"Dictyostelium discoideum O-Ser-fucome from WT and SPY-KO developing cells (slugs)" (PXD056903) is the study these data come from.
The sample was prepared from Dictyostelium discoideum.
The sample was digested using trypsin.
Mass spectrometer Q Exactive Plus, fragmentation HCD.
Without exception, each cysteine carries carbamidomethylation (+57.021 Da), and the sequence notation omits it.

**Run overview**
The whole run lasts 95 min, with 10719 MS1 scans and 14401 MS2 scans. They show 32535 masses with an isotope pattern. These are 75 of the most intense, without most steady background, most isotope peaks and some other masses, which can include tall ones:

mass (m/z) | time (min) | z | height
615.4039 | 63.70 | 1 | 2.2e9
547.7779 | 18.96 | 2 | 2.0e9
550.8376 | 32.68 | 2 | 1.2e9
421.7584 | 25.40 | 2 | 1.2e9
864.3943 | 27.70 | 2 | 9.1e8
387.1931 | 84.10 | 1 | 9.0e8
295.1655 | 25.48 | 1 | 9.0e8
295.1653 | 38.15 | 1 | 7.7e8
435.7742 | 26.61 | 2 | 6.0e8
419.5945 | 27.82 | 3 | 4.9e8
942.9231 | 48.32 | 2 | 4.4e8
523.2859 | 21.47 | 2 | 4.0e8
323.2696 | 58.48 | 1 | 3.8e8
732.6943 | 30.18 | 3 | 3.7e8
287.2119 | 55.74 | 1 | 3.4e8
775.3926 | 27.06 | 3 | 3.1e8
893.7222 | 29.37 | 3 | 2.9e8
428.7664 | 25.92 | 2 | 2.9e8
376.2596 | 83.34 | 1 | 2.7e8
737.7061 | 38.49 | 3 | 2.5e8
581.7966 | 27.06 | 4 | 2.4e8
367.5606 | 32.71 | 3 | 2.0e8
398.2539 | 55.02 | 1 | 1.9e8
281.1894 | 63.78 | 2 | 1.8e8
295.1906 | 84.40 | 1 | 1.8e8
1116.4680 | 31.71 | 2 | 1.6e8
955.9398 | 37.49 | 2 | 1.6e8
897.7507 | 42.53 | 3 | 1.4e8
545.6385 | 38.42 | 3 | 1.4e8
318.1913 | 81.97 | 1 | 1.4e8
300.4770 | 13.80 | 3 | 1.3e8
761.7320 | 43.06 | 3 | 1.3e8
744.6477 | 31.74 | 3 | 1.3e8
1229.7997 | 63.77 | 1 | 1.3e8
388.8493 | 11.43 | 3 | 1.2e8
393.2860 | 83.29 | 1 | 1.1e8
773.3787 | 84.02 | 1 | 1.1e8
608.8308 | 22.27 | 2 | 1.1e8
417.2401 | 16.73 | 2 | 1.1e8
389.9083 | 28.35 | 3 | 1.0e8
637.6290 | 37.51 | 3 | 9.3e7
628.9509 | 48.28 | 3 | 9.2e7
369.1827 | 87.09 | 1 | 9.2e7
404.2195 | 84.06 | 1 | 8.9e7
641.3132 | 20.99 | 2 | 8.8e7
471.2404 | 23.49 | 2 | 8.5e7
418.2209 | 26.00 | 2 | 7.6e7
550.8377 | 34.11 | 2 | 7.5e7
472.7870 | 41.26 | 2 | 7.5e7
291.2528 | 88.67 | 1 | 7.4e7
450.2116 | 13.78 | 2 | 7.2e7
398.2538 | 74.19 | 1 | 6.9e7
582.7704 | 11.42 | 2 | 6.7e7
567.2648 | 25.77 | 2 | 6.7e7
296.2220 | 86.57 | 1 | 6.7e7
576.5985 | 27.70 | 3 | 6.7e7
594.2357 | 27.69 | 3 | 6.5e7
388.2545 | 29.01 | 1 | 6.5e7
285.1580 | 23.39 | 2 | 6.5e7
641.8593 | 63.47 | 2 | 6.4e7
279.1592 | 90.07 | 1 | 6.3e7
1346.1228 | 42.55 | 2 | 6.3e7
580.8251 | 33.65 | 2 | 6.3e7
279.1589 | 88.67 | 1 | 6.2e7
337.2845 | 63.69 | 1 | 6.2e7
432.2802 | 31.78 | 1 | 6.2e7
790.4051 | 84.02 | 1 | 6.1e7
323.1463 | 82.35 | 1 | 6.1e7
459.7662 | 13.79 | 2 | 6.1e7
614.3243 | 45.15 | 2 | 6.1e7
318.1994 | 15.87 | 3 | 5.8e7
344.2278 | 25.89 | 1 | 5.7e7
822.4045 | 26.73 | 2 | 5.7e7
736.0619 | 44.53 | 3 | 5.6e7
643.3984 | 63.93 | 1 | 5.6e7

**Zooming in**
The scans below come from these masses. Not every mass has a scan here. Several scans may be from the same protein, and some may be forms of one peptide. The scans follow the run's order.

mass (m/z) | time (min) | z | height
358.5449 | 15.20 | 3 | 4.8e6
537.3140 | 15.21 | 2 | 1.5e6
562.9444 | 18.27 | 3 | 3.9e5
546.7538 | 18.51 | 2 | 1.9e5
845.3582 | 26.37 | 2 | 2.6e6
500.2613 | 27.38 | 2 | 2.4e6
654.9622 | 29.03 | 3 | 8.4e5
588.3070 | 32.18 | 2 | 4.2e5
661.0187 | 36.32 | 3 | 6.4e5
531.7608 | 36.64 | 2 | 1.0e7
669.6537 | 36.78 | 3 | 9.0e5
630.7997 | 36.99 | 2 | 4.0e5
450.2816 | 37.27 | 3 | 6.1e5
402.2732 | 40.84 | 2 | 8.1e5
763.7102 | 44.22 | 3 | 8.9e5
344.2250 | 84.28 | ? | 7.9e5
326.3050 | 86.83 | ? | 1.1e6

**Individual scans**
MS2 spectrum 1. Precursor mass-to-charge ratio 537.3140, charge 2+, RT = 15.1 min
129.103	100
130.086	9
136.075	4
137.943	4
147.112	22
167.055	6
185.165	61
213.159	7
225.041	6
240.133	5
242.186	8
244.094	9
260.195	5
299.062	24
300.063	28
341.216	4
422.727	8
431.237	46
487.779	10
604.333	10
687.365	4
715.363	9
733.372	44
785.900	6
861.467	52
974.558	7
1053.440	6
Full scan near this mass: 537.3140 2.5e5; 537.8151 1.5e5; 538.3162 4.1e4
ID: VLKENETLK (99%)
Protein: Guanine nucleotide-binding protein subunit gamma (gpgA, Q95ZG8)
Labelled peaks:
  129.103 y(1)-H2O
  130.086 y(1)-NH3
  147.112 y(1)
  185.165 a(2)
  213.159 b(2)
  242.186 y(2)-H2O
  244.094 int EN
  260.195 y(2)
  422.727 y(7)-NH3²⁺
  431.237 y(7)²⁺
  487.779 y(8)²⁺
  604.333 y(5)
  715.363 y(6)-H2O
  733.372 y(6)
  861.467 y(7)
  974.558 y(8)

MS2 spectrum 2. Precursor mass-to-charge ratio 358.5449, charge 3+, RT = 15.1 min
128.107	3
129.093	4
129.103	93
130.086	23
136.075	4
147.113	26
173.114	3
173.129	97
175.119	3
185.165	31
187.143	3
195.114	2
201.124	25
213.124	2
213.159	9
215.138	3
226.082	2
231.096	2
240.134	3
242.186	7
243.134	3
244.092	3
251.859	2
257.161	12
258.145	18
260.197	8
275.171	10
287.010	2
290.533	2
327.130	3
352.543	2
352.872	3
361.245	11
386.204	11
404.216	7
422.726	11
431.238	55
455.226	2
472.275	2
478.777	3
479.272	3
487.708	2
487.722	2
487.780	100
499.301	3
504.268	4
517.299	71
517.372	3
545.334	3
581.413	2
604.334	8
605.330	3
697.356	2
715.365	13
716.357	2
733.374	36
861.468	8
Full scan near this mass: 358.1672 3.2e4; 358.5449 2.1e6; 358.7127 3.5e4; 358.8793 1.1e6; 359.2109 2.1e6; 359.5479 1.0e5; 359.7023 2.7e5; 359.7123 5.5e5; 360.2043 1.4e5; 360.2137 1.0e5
The same neutral mass as scan 1, at another charge and at about the same time. The peaks in common include that scan's b(2), y(1), y(2), y(5), y(6), y(7), y(7)²⁺ and y(8)²⁺.
ID: VLKENETLK (99%)
Protein: Guanine nucleotide-binding protein subunit gamma (gpgA, Q95ZG8)
Labelled peaks:
  129.103 y(1)-H2O
  130.086 y(1)-NH3
  147.113 y(1)
  185.165 a(2)
  187.143 int TL-CO
  213.159 b(2)
  215.138 int TL
  226.082 int EN-H2O
  231.096 int ET
  240.134 int KE-H2O
  242.186 y(2)-H2O
  244.092 int EN
  258.145 int KE
  260.197 y(2)
  352.543 precursor-H2O³⁺
  352.872 precursor-NH3³⁺
  361.245 y(3)
  422.726 y(7)-NH3²⁺
  431.238 y(7)²⁺
  472.275 y(4)-H2O
  478.777 y(8)-H2O²⁺
  479.272 y(8)-NH3²⁺
  487.780 y(8)²⁺
  604.334 y(5)
  715.365 y(6)-H2O
  733.374 y(6)
  861.468 y(7)

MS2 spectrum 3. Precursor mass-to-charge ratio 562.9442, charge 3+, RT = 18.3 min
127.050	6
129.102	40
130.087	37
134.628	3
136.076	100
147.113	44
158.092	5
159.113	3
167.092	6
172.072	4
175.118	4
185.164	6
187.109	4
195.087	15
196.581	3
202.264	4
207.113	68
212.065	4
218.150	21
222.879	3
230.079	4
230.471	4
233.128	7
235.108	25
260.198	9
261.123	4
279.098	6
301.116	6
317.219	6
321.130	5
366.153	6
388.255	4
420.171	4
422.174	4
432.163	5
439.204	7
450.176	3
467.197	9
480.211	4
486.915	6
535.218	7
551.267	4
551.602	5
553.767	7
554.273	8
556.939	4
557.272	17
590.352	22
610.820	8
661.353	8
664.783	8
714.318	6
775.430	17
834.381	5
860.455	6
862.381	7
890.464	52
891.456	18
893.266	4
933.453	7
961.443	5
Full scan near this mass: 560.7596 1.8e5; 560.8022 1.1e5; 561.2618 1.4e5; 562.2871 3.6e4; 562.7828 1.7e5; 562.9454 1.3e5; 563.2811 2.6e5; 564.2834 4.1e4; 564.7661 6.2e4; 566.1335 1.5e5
ID: GNGHTPYSDRDQVLK (75%)
Protein: Calcium-binding protein F (cbpF, Q54QT9), if the peptide is right
Labelled peaks:
  129.102 y(1)-H2O
  130.087 y(1)-NH3
  136.076 immonium Y
  147.113 y(1)
  172.072 b(2)
  212.065 b(3)-NH3
  260.198 y(2)
  366.153 b(4)
  439.204 a(5)
  450.176 b(5)-NH3
  467.197 b(5)
  486.915 y(12)³⁺
  553.767 y(9)-NH3²⁺
  554.273 y(9)-NH3²⁺ M+1
  556.939 precursor-H2O³⁺
  557.272 precursor-NH3³⁺
  610.820 y(10)²⁺
  661.353 y(11)²⁺
  664.783 b(12)²⁺
  714.318 b(13)²⁺

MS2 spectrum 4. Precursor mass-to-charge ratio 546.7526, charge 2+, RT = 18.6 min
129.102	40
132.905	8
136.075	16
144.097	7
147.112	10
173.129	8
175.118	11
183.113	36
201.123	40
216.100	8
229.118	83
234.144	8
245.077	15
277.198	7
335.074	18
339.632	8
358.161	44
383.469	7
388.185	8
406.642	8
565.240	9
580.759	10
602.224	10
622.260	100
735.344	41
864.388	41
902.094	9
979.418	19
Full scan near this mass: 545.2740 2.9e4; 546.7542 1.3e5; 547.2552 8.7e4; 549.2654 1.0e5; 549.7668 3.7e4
ID: LDELGCGNSK (99%)
Protein: Calcium-binding protein I (cbpI, Q966R0)
Labelled peaks:
  129.102 y(1)-H2O
  147.112 y(1)
  201.123 a(2)
  229.118 b(2)
  234.144 y(2)
  245.077 int DE
  358.161 b(3)
  388.185 y(4)-NH3
  565.240 y(5)
  622.260 y(6)
  735.344 y(7)
  864.388 y(8)
  979.418 y(9)

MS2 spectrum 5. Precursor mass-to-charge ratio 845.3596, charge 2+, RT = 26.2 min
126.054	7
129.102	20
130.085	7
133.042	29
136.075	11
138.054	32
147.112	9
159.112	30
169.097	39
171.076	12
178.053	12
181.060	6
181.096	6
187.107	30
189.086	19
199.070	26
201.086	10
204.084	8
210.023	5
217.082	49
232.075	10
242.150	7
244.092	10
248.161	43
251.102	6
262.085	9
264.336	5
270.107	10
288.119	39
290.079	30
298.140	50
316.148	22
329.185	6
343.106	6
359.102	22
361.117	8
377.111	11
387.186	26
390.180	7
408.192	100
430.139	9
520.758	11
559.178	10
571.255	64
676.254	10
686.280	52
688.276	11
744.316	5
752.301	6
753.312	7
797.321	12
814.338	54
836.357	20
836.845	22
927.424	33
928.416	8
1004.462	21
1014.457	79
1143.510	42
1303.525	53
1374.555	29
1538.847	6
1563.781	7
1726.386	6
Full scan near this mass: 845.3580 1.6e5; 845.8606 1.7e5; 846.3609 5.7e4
ID: VSEACESLQDYCTK (99%)
Protein: Guanine nucleotide-binding protein subunit gamma (gpgA, Q95ZG8)
Labelled peaks:
  129.102 y(1)-H2O
  130.085 y(1)-NH3
  133.042 immonium C(cam)
  136.075 immonium Y
  147.112 y(1)
  159.112 a(2)
  169.097 b(2)-H2O
  187.107 b(2)
  189.086 int SE-CO
  199.070 int SE-H2O
  201.086 int EA
  217.082 int SE
  232.075 int AC
  242.150 int LQ
  244.092 int QD
  248.161 y(2)
  262.085 int CT
  270.107 int SEA-H2O
  288.119 int SEA
  290.079 int CE
  298.140 b(3)-H2O
  316.148 b(3)
  343.106 int EAC-H2O
  359.102 int CES-H2O
  361.117 int EAC
  377.111 int CES
  387.186 b(4)
  390.180 y(3)-H2O
  408.192 y(3)
  571.255 y(4)
  676.254 b(6)
  686.280 y(5)
  752.301 y(12)²⁺
  797.321 y(6)-NH3
  814.338 y(6)
  836.357 precursor-H2O²⁺
  836.845 precursor-NH3²⁺
  927.424 y(7)
  1014.457 y(8)
  1143.510 y(9)
  1303.525 y(10)
  1374.555 y(11)

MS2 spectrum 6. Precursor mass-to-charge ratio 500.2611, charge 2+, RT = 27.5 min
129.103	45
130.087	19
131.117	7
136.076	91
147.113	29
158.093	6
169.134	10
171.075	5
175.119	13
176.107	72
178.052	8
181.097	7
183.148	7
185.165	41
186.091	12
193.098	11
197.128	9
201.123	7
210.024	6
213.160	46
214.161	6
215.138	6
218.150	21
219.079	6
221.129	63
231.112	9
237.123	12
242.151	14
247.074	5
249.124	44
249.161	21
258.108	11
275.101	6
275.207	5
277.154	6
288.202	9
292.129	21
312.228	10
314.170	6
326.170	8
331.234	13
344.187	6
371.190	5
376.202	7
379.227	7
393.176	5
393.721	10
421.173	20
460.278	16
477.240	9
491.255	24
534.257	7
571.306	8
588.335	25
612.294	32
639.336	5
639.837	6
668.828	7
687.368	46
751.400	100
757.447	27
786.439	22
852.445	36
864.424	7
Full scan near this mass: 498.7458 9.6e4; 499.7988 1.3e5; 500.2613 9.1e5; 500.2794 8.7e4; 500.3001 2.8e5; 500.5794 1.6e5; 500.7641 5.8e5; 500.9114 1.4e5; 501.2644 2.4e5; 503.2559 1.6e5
ID: FTYQEIAK (99%)
Protein: Calcium-binding protein F (cbpF, Q54QT9)
Labelled peaks:
  129.103 y(1)-H2O
  130.087 y(1)-NH3
  136.076 immonium Y
  147.113 y(1)
  201.123 y(2)-NH3
  218.150 y(2)
  221.129 a(2)
  231.112 b(2)-H2O
  249.124 b(2)
  258.108 int QE
  292.129 int YQ
  314.170 int EIA
  331.234 y(3)
  371.190 int QEI
  376.202 y(6)²⁺
  393.176 int TYQ
  421.173 int YQE
  460.278 y(4)
  491.255 precursor-H2O²⁺
  534.257 int YQEI
  571.306 y(5)-NH3
  588.335 y(5)
  751.400 y(6)
  852.445 y(7)

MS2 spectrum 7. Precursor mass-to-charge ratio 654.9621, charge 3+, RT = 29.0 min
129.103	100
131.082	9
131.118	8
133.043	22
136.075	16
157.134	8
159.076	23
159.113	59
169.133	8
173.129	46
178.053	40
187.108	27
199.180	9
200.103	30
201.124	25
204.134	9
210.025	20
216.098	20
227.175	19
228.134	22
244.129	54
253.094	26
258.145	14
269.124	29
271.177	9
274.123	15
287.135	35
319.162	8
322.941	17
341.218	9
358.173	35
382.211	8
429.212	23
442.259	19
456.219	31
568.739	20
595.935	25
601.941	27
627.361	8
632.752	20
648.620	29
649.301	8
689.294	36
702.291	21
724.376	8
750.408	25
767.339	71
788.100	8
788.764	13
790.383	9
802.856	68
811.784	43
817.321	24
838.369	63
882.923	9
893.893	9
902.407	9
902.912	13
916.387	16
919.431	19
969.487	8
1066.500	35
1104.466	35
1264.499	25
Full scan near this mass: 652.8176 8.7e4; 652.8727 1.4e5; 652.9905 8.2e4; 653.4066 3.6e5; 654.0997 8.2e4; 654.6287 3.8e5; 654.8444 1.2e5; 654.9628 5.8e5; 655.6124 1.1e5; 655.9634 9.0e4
ID: ASQAAGVLCSTVDMDHDGK via the M+1 peak (99%)
Protein: Calcium-binding protein F (cbpF, Q54QT9)
Labelled peaks:
  129.103 y(1)-H2O
  131.082 a(2)
  133.043 immonium C(cam)
  159.076 b(2)
  173.129 int TV-CO
  187.108 y(2)-NH3
  200.103 int QA
  201.124 int TV
  204.134 y(2)
  216.098 int SQ
  228.134 int AGV
  253.094 int DH
  269.124 b(3)-H2O
  274.123 int LC
  287.135 b(3)
  319.162 y(3)
  341.218 int AGVL
  358.173 b(4)
  429.212 b(5)
  456.219 y(4)
  601.941 y(17)³⁺
  632.752 y(11)²⁺
  648.620 precursor-H2O³⁺
  689.294 y(12)²⁺
  702.291 y(6)
  767.339 y(14)²⁺
  802.856 y(15)²⁺
  817.321 y(7)
  838.369 y(16)²⁺
  893.893 y(17)-NH3²⁺
  902.407 y(17)²⁺
  902.912 y(17)²⁺ M+1
  916.387 y(8)
  1104.466 y(10)
  1264.499 y(11)

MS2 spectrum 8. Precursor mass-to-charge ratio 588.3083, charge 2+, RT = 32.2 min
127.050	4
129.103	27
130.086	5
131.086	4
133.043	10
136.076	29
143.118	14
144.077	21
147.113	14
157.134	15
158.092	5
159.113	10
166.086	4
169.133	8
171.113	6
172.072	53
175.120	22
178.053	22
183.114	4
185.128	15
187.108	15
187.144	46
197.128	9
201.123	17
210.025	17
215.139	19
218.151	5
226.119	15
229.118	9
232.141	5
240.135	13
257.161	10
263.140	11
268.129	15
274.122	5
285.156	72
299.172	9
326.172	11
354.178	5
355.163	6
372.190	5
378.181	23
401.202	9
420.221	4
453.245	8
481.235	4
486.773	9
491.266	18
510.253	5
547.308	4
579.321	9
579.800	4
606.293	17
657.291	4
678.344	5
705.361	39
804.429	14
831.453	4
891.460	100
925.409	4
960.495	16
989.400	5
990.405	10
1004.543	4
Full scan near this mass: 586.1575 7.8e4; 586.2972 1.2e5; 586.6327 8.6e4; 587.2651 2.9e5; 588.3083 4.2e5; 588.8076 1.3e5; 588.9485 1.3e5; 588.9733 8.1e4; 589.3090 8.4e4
ID: NGISVVDICAK (99%)
Protein: Putative uncharacterized protein DDB_G0281733 (DDB_G0281733, Q54TI3)
Labelled peaks:
  129.103 y(1)-H2O
  130.086 y(1)-NH3
  133.043 immonium C(cam)
  143.118 int GI-CO
  144.077 a(2)
  147.113 y(1)
  159.113 int SV-CO
  171.113 int GI
  172.072 b(2)
  187.108 int SV
  201.123 y(2)-NH3
  218.151 y(2)
  229.118 int DI
  257.161 a(3)
  268.129 b(3)-NH3
  274.122 int IC
  285.156 b(3)
  354.178 b(4)-H2O
  355.163 b(4)-NH3
  372.190 b(4)
  378.181 y(3)
  401.202 int SVVD
  453.245 b(5)-H2O
  491.266 y(4)
  579.800 precursor-NH3²⁺
  606.293 y(5)
  705.361 y(6)
  804.429 y(7)
  891.460 y(8)
  1004.543 y(9)

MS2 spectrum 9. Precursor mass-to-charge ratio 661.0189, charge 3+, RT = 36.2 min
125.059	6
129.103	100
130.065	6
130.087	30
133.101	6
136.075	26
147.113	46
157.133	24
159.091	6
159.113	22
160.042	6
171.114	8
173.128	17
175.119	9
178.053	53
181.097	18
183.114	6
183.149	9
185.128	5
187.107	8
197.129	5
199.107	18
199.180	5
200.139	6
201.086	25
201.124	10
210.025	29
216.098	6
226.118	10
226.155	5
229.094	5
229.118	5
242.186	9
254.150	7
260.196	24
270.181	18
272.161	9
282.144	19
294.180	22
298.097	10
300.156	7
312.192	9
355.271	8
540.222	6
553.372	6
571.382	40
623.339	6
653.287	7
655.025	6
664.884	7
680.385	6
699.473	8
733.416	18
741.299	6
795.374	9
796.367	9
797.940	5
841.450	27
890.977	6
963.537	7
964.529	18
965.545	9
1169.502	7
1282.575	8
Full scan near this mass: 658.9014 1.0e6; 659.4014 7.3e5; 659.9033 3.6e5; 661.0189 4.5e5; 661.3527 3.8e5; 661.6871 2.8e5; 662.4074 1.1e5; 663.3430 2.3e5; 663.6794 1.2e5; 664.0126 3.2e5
ID: [+42.0106]-ASVSEHCLNEIKPTILK (99%)
Protein: Calcium-binding protein I (cbpI, Q966R0)
Labelled peaks:
  129.103 y(1)-H2O
  130.087 y(1)-NH3
  147.113 y(1)
  201.086 b(2)
  242.186 y(2)-H2O
  260.196 y(2)
  272.161 a(3)
  282.144 b(3)-H2O
  294.180 int PTI-H2O
  300.156 b(3)
  312.192 int PTI
  355.271 y(3)-H2O
  540.222 int EHCL
  553.372 y(5)-H2O
  571.382 y(5)
  623.339 y(16)³⁺
  653.287 b(6)
  655.025 precursor-H2O³⁺
  664.884 y(11)²⁺
  699.473 y(6)
  733.416 y(12)²⁺
  796.367 b(14)-NH3²⁺
  797.940 y(13)²⁺
  841.450 y(14)²⁺
  890.977 y(15)²⁺
  1169.502 b(10)
  1282.575 b(11)

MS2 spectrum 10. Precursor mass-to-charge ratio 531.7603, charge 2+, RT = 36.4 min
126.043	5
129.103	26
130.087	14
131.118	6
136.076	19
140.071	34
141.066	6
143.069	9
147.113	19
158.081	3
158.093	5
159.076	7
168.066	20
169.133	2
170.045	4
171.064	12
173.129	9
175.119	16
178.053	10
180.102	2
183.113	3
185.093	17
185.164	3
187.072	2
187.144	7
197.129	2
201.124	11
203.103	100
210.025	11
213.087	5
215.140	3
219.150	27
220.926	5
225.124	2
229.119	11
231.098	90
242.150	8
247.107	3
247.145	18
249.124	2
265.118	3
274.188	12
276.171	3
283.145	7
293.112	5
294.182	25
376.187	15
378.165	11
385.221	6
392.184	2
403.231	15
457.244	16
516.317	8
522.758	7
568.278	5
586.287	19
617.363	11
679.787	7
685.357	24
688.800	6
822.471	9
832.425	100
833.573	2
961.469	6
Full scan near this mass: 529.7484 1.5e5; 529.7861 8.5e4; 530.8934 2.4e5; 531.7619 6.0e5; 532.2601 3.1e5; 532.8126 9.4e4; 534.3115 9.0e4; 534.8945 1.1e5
ID: TEFVEYFK (99%)
Protein: Calcium-binding protein F (cbpF, Q54QT9) (or a close relative)
Labelled peaks:
  129.103 y(1)-H2O
  130.087 y(1)-NH3
  136.076 immonium Y
  147.113 y(1)
  201.124 int VE-CO
  203.103 a(2)
  213.087 b(2)-H2O
  219.150 int FV-CO
  229.119 int VE
  231.098 b(2)
  247.145 int FV
  265.118 int EY-CO
  276.171 y(2)-H2O
  293.112 int EY
  294.182 y(2)
  376.187 int EFV
  378.165 b(3)
  392.184 int VEY
  457.244 y(3)
  522.758 precursor-H2O²⁺
  568.278 y(4)-H2O
  586.287 y(4)
  685.357 y(5)
  832.425 y(6)
  961.469 y(7)

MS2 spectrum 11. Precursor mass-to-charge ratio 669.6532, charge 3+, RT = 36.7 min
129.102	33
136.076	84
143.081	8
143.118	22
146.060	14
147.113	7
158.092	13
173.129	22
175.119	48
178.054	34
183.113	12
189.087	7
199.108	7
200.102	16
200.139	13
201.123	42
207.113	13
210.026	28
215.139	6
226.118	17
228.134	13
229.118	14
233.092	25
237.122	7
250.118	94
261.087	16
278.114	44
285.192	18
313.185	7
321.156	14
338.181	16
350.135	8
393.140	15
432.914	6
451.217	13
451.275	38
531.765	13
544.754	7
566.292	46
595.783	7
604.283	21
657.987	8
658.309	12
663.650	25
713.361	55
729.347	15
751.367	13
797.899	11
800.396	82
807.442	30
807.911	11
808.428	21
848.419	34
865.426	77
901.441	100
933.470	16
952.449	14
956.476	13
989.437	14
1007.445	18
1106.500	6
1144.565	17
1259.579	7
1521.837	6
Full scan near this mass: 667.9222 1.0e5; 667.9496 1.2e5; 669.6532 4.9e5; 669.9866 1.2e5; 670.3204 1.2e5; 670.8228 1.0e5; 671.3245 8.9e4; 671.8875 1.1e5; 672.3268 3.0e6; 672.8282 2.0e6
ID: NYDLNKDGSVTSFDIYR (99%)
Protein: Calcium-binding protein F (cbpF, Q54QT9)
Labelled peaks:
  136.076 immonium Y
  158.092 y(1)-NH3
  173.129 int VT-CO
  175.119 y(1)
  183.113 int VT-H2O
  189.087 int TS
  200.139 int LN-CO
  201.123 int VT
  228.134 int LN
  229.118 int DL
  250.118 a(2)
  261.087 b(2)-NH3
  278.114 b(2)
  321.156 y(2)-NH3
  338.181 y(2)
  350.135 int SFD
  393.140 b(3)
  451.217 y(7)²⁺
  544.754 b(10)-H2O²⁺
  566.292 y(4)
  604.283 b(11)²⁺
  663.650 precursor-H2O³⁺
  713.361 y(5)
  751.367 y(13)²⁺
  800.396 y(6)
  807.911 y(14)²⁺
  865.426 y(15)²⁺
  901.441 y(7)
  989.437 b(9)-H2O
  1007.445 b(9)
  1106.500 b(10)
  1144.565 y(10)
  1259.579 y(11)
Another precursor seems to contribute: AAGITYLQYANICGTHVR, charge 3, m/z 670.01; its peaks: b(2) 143.081, b(3) 200.102, b(4) 313.185, y(6) 729.347, y(8) 956.476

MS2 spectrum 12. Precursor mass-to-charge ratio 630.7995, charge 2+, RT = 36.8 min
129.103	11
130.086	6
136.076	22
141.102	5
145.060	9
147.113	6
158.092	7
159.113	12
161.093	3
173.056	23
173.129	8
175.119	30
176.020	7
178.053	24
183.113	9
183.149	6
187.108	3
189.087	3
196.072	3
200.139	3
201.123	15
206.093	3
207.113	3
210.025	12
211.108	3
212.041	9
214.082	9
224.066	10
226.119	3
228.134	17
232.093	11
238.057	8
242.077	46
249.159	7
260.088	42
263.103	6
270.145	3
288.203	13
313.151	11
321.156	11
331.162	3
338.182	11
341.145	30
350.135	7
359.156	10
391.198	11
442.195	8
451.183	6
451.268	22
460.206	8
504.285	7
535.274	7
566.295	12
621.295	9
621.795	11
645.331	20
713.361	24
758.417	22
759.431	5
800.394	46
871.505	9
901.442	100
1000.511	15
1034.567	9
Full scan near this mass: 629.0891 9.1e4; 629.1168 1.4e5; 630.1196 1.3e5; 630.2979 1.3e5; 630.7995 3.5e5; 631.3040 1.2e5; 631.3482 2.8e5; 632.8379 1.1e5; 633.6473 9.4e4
ID: DGSVTSFDIYR via the M+1 peak (99%)
Protein: Calcium-binding protein F (cbpF, Q54QT9)
Labelled peaks:
  136.076 immonium Y
  145.060 a(2)
  158.092 y(1)-NH3
  159.113 int SV-CO
  161.093 int TS-CO
  173.056 b(2)
  173.129 int VT-CO
  175.119 y(1)
  183.113 int VT-H2O
  187.108 int SV
  189.087 int TS
  201.123 int VT
  232.093 a(3)
  242.077 b(3)-H2O
  260.088 b(3)
  263.103 int FD
  321.156 y(2)-NH3
  331.162 a(4)
  338.182 y(2)
  341.145 b(4)-H2O
  350.135 int SFD
  359.156 b(4)
  442.195 b(5)-H2O
  451.183 int TSFD
  451.268 y(3)
  460.206 b(5)
  535.274 y(9)-H2O²⁺
  566.295 y(4)
  621.295 precursor-H2O²⁺
  621.795 precursor-H2O²⁺ M+1
  713.361 y(5)
  800.394 y(6)
  901.442 y(7)
  1000.511 y(8)

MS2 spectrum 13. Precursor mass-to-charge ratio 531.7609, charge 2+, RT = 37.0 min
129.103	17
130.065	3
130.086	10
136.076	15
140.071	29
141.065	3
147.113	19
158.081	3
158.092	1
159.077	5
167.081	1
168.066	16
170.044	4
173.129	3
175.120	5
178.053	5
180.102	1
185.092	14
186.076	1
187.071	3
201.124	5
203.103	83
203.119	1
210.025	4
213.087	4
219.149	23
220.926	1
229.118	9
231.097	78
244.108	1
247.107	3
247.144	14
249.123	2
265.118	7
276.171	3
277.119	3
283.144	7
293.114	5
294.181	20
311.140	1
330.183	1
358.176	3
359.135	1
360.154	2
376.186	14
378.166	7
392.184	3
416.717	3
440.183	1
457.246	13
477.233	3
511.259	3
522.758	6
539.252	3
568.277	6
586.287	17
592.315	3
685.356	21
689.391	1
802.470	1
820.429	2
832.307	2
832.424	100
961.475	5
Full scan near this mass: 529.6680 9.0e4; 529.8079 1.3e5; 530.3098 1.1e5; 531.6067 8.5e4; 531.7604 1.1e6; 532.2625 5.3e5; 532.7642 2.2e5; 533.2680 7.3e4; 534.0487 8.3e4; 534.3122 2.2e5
The same precursor as scan 10. Recurring here: that scan's b(3), y(1), y(2), y(3), y(4), y(5), y(6) and y(7).
ID: TEFVEYFK (99%)
Protein: Calcium-binding protein F (cbpF, Q54QT9) (or a close relative)
Labelled peaks:
  129.103 y(1)-H2O
  130.086 y(1)-NH3
  136.076 immonium Y
  147.113 y(1)
  201.124 int VE-CO
  203.103 a(2)
  213.087 b(2)-H2O
  219.149 int FV-CO
  229.118 int VE
  231.097 b(2)
  247.144 int FV
  249.123 int EF-CO
  265.118 int EY-CO
  276.171 y(2)-H2O
  277.119 int EF
  283.144 int YF-CO
  293.114 int EY
  294.181 y(2)
  311.140 int YF
  358.176 int EFV-H2O
  360.154 b(3)-H2O
  376.186 int EFV
  378.166 b(3)
  392.184 int VEY
  416.717 y(6)²⁺
  440.183 int EYF
  457.246 y(3)
  477.233 b(4)
  522.758 precursor-H2O²⁺
  539.252 int FVEY
  568.277 y(4)-H2O
  586.287 y(4)
  685.356 y(5)
  832.424 y(6)
  961.475 y(7)

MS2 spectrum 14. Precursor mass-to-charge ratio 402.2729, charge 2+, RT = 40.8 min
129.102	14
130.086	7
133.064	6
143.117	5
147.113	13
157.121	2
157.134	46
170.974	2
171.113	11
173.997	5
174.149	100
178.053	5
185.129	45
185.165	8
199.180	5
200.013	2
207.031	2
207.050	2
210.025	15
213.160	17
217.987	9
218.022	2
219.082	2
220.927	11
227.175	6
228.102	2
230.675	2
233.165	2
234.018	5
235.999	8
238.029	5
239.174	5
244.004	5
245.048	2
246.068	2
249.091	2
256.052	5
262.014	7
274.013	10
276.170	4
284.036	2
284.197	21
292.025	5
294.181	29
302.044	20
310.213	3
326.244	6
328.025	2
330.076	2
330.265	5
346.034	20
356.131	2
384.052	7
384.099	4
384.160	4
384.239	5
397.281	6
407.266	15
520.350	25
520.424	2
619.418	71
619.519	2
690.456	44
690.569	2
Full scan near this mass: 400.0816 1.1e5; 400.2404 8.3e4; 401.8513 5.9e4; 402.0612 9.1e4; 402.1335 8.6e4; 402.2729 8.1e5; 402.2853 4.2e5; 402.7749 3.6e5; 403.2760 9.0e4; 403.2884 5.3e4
ID: LAVLLFK (99%)
Protein: Calcium-binding protein I (cbpI, Q966R0)
Labelled peaks:
  129.102 y(1)-H2O
  130.086 y(1)-NH3
  143.117 int AV-CO
  147.113 y(1)
  157.134 a(2)
  171.113 int AV
  185.129 b(2)
  185.165 int VL-CO
  199.180 int LL-CO
  213.160 int VL
  227.175 int LL
  276.170 y(2)-H2O
  284.197 b(3)
  294.181 y(2)
  310.213 y(5)²⁺
  326.244 int VLL
  397.281 b(4)
  407.266 y(3)
  520.350 y(4)
  619.418 y(5)
  690.456 y(6)

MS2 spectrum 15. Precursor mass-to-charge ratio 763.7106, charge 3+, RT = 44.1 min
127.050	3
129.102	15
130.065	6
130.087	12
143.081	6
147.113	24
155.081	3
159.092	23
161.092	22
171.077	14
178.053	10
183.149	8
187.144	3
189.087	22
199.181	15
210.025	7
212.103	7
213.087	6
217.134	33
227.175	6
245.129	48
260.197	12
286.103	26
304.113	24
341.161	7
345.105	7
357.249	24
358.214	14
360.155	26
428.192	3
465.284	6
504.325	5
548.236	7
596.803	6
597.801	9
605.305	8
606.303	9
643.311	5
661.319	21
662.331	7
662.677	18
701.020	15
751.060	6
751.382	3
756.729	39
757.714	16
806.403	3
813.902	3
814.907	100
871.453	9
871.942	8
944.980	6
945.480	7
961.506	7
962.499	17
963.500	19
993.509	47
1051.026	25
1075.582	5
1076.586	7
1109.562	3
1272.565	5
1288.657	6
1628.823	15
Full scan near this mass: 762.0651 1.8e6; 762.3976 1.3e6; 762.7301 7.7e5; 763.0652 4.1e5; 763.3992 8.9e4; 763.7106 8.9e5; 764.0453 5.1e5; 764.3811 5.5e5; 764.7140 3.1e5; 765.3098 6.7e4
ID: TSDPFIPGWSGENEWTKPLK (90%)
Protein: Guanine nucleotide-binding protein subunit gamma (gpgA, Q95ZG8)
Labelled peaks:
  129.102 y(1)-H2O
  130.087 y(1)-NH3
  147.113 y(1)
  155.081 int PG
  159.092 immonium W
  161.092 a(2)
  171.077 b(2)-H2O
  189.087 b(2)
  213.087 int DP
  217.134 int PF-CO
  245.129 int PF
  260.197 y(2)
  286.103 b(3)-H2O
  304.113 b(3)
  341.161 int PGW
  357.249 y(3)
  358.214 int PFI
  360.155 int DPF
  428.192 int PGWS
  548.236 b(5)
  643.311 b(6)-H2O
  661.319 b(6)
  662.677 y(17)³⁺
  701.020 y(18)³⁺
  757.714 precursor-H2O³⁺
  814.907 y(14)²⁺
  871.453 y(15)²⁺
  944.980 y(16)²⁺
  945.480 y(16)²⁺ M+1
  993.509 y(17)²⁺
  1051.026 y(18)²⁺
  1288.657 y(11)

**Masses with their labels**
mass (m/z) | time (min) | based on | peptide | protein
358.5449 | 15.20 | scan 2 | VLKENETLK | gpgA
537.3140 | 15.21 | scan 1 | VLKENETLK | gpgA
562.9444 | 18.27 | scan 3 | GNGHTPYSDRDQVLK (uncertain) | cbpF, if the peptide is right
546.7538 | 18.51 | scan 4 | LDELGCGNSK | cbpI
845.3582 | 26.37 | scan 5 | VSEACESLQDYCTK | gpgA
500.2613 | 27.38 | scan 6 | FTYQEIAK | cbpF
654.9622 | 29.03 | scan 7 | ASQAAGVLCSTVDMDHDGK via the M+1 peak | cbpF
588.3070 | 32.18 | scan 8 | NGISVVDICAK | DDB_G0281733
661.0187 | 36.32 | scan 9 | [+42.0106]-ASVSEHCLNEIKPTILK | cbpI
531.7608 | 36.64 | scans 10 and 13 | TEFVEYFK | cbpF (or a close relative)
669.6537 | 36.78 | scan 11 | NYDLNKDGSVTSFDIYR | cbpF
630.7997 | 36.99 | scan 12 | DGSVTSFDIYR via the M+1 peak | cbpF
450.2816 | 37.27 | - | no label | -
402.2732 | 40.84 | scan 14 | LAVLLFK | cbpI
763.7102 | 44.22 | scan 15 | TSDPFIPGWSGENEWTKPLK | gpgA
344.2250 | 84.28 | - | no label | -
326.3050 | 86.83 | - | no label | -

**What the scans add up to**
- Scans 1, 2, 5 and 15: 3 peptides of Guanine nucleotide-binding protein subunit gamma (gpgA, Q95ZG8). These scans cover residues 9-17 and 29-62 of its 69 residues.
- Scans 4, 9 and 14: 3 peptides of Calcium-binding protein I (cbpI, Q966R0). These scans cover residues 2-18, 46-52 and 111-120 of its 163 residues.
- Scans 6, 7, 10, 11, 12 and 13: 5 peptides of Calcium-binding protein F (cbpF, Q54QT9). These scans cover residues 20-36, 49-75 and 115-122 of its 174 residues. 1 of the peptides could also come from a close relative. Scan 3 may belong here too.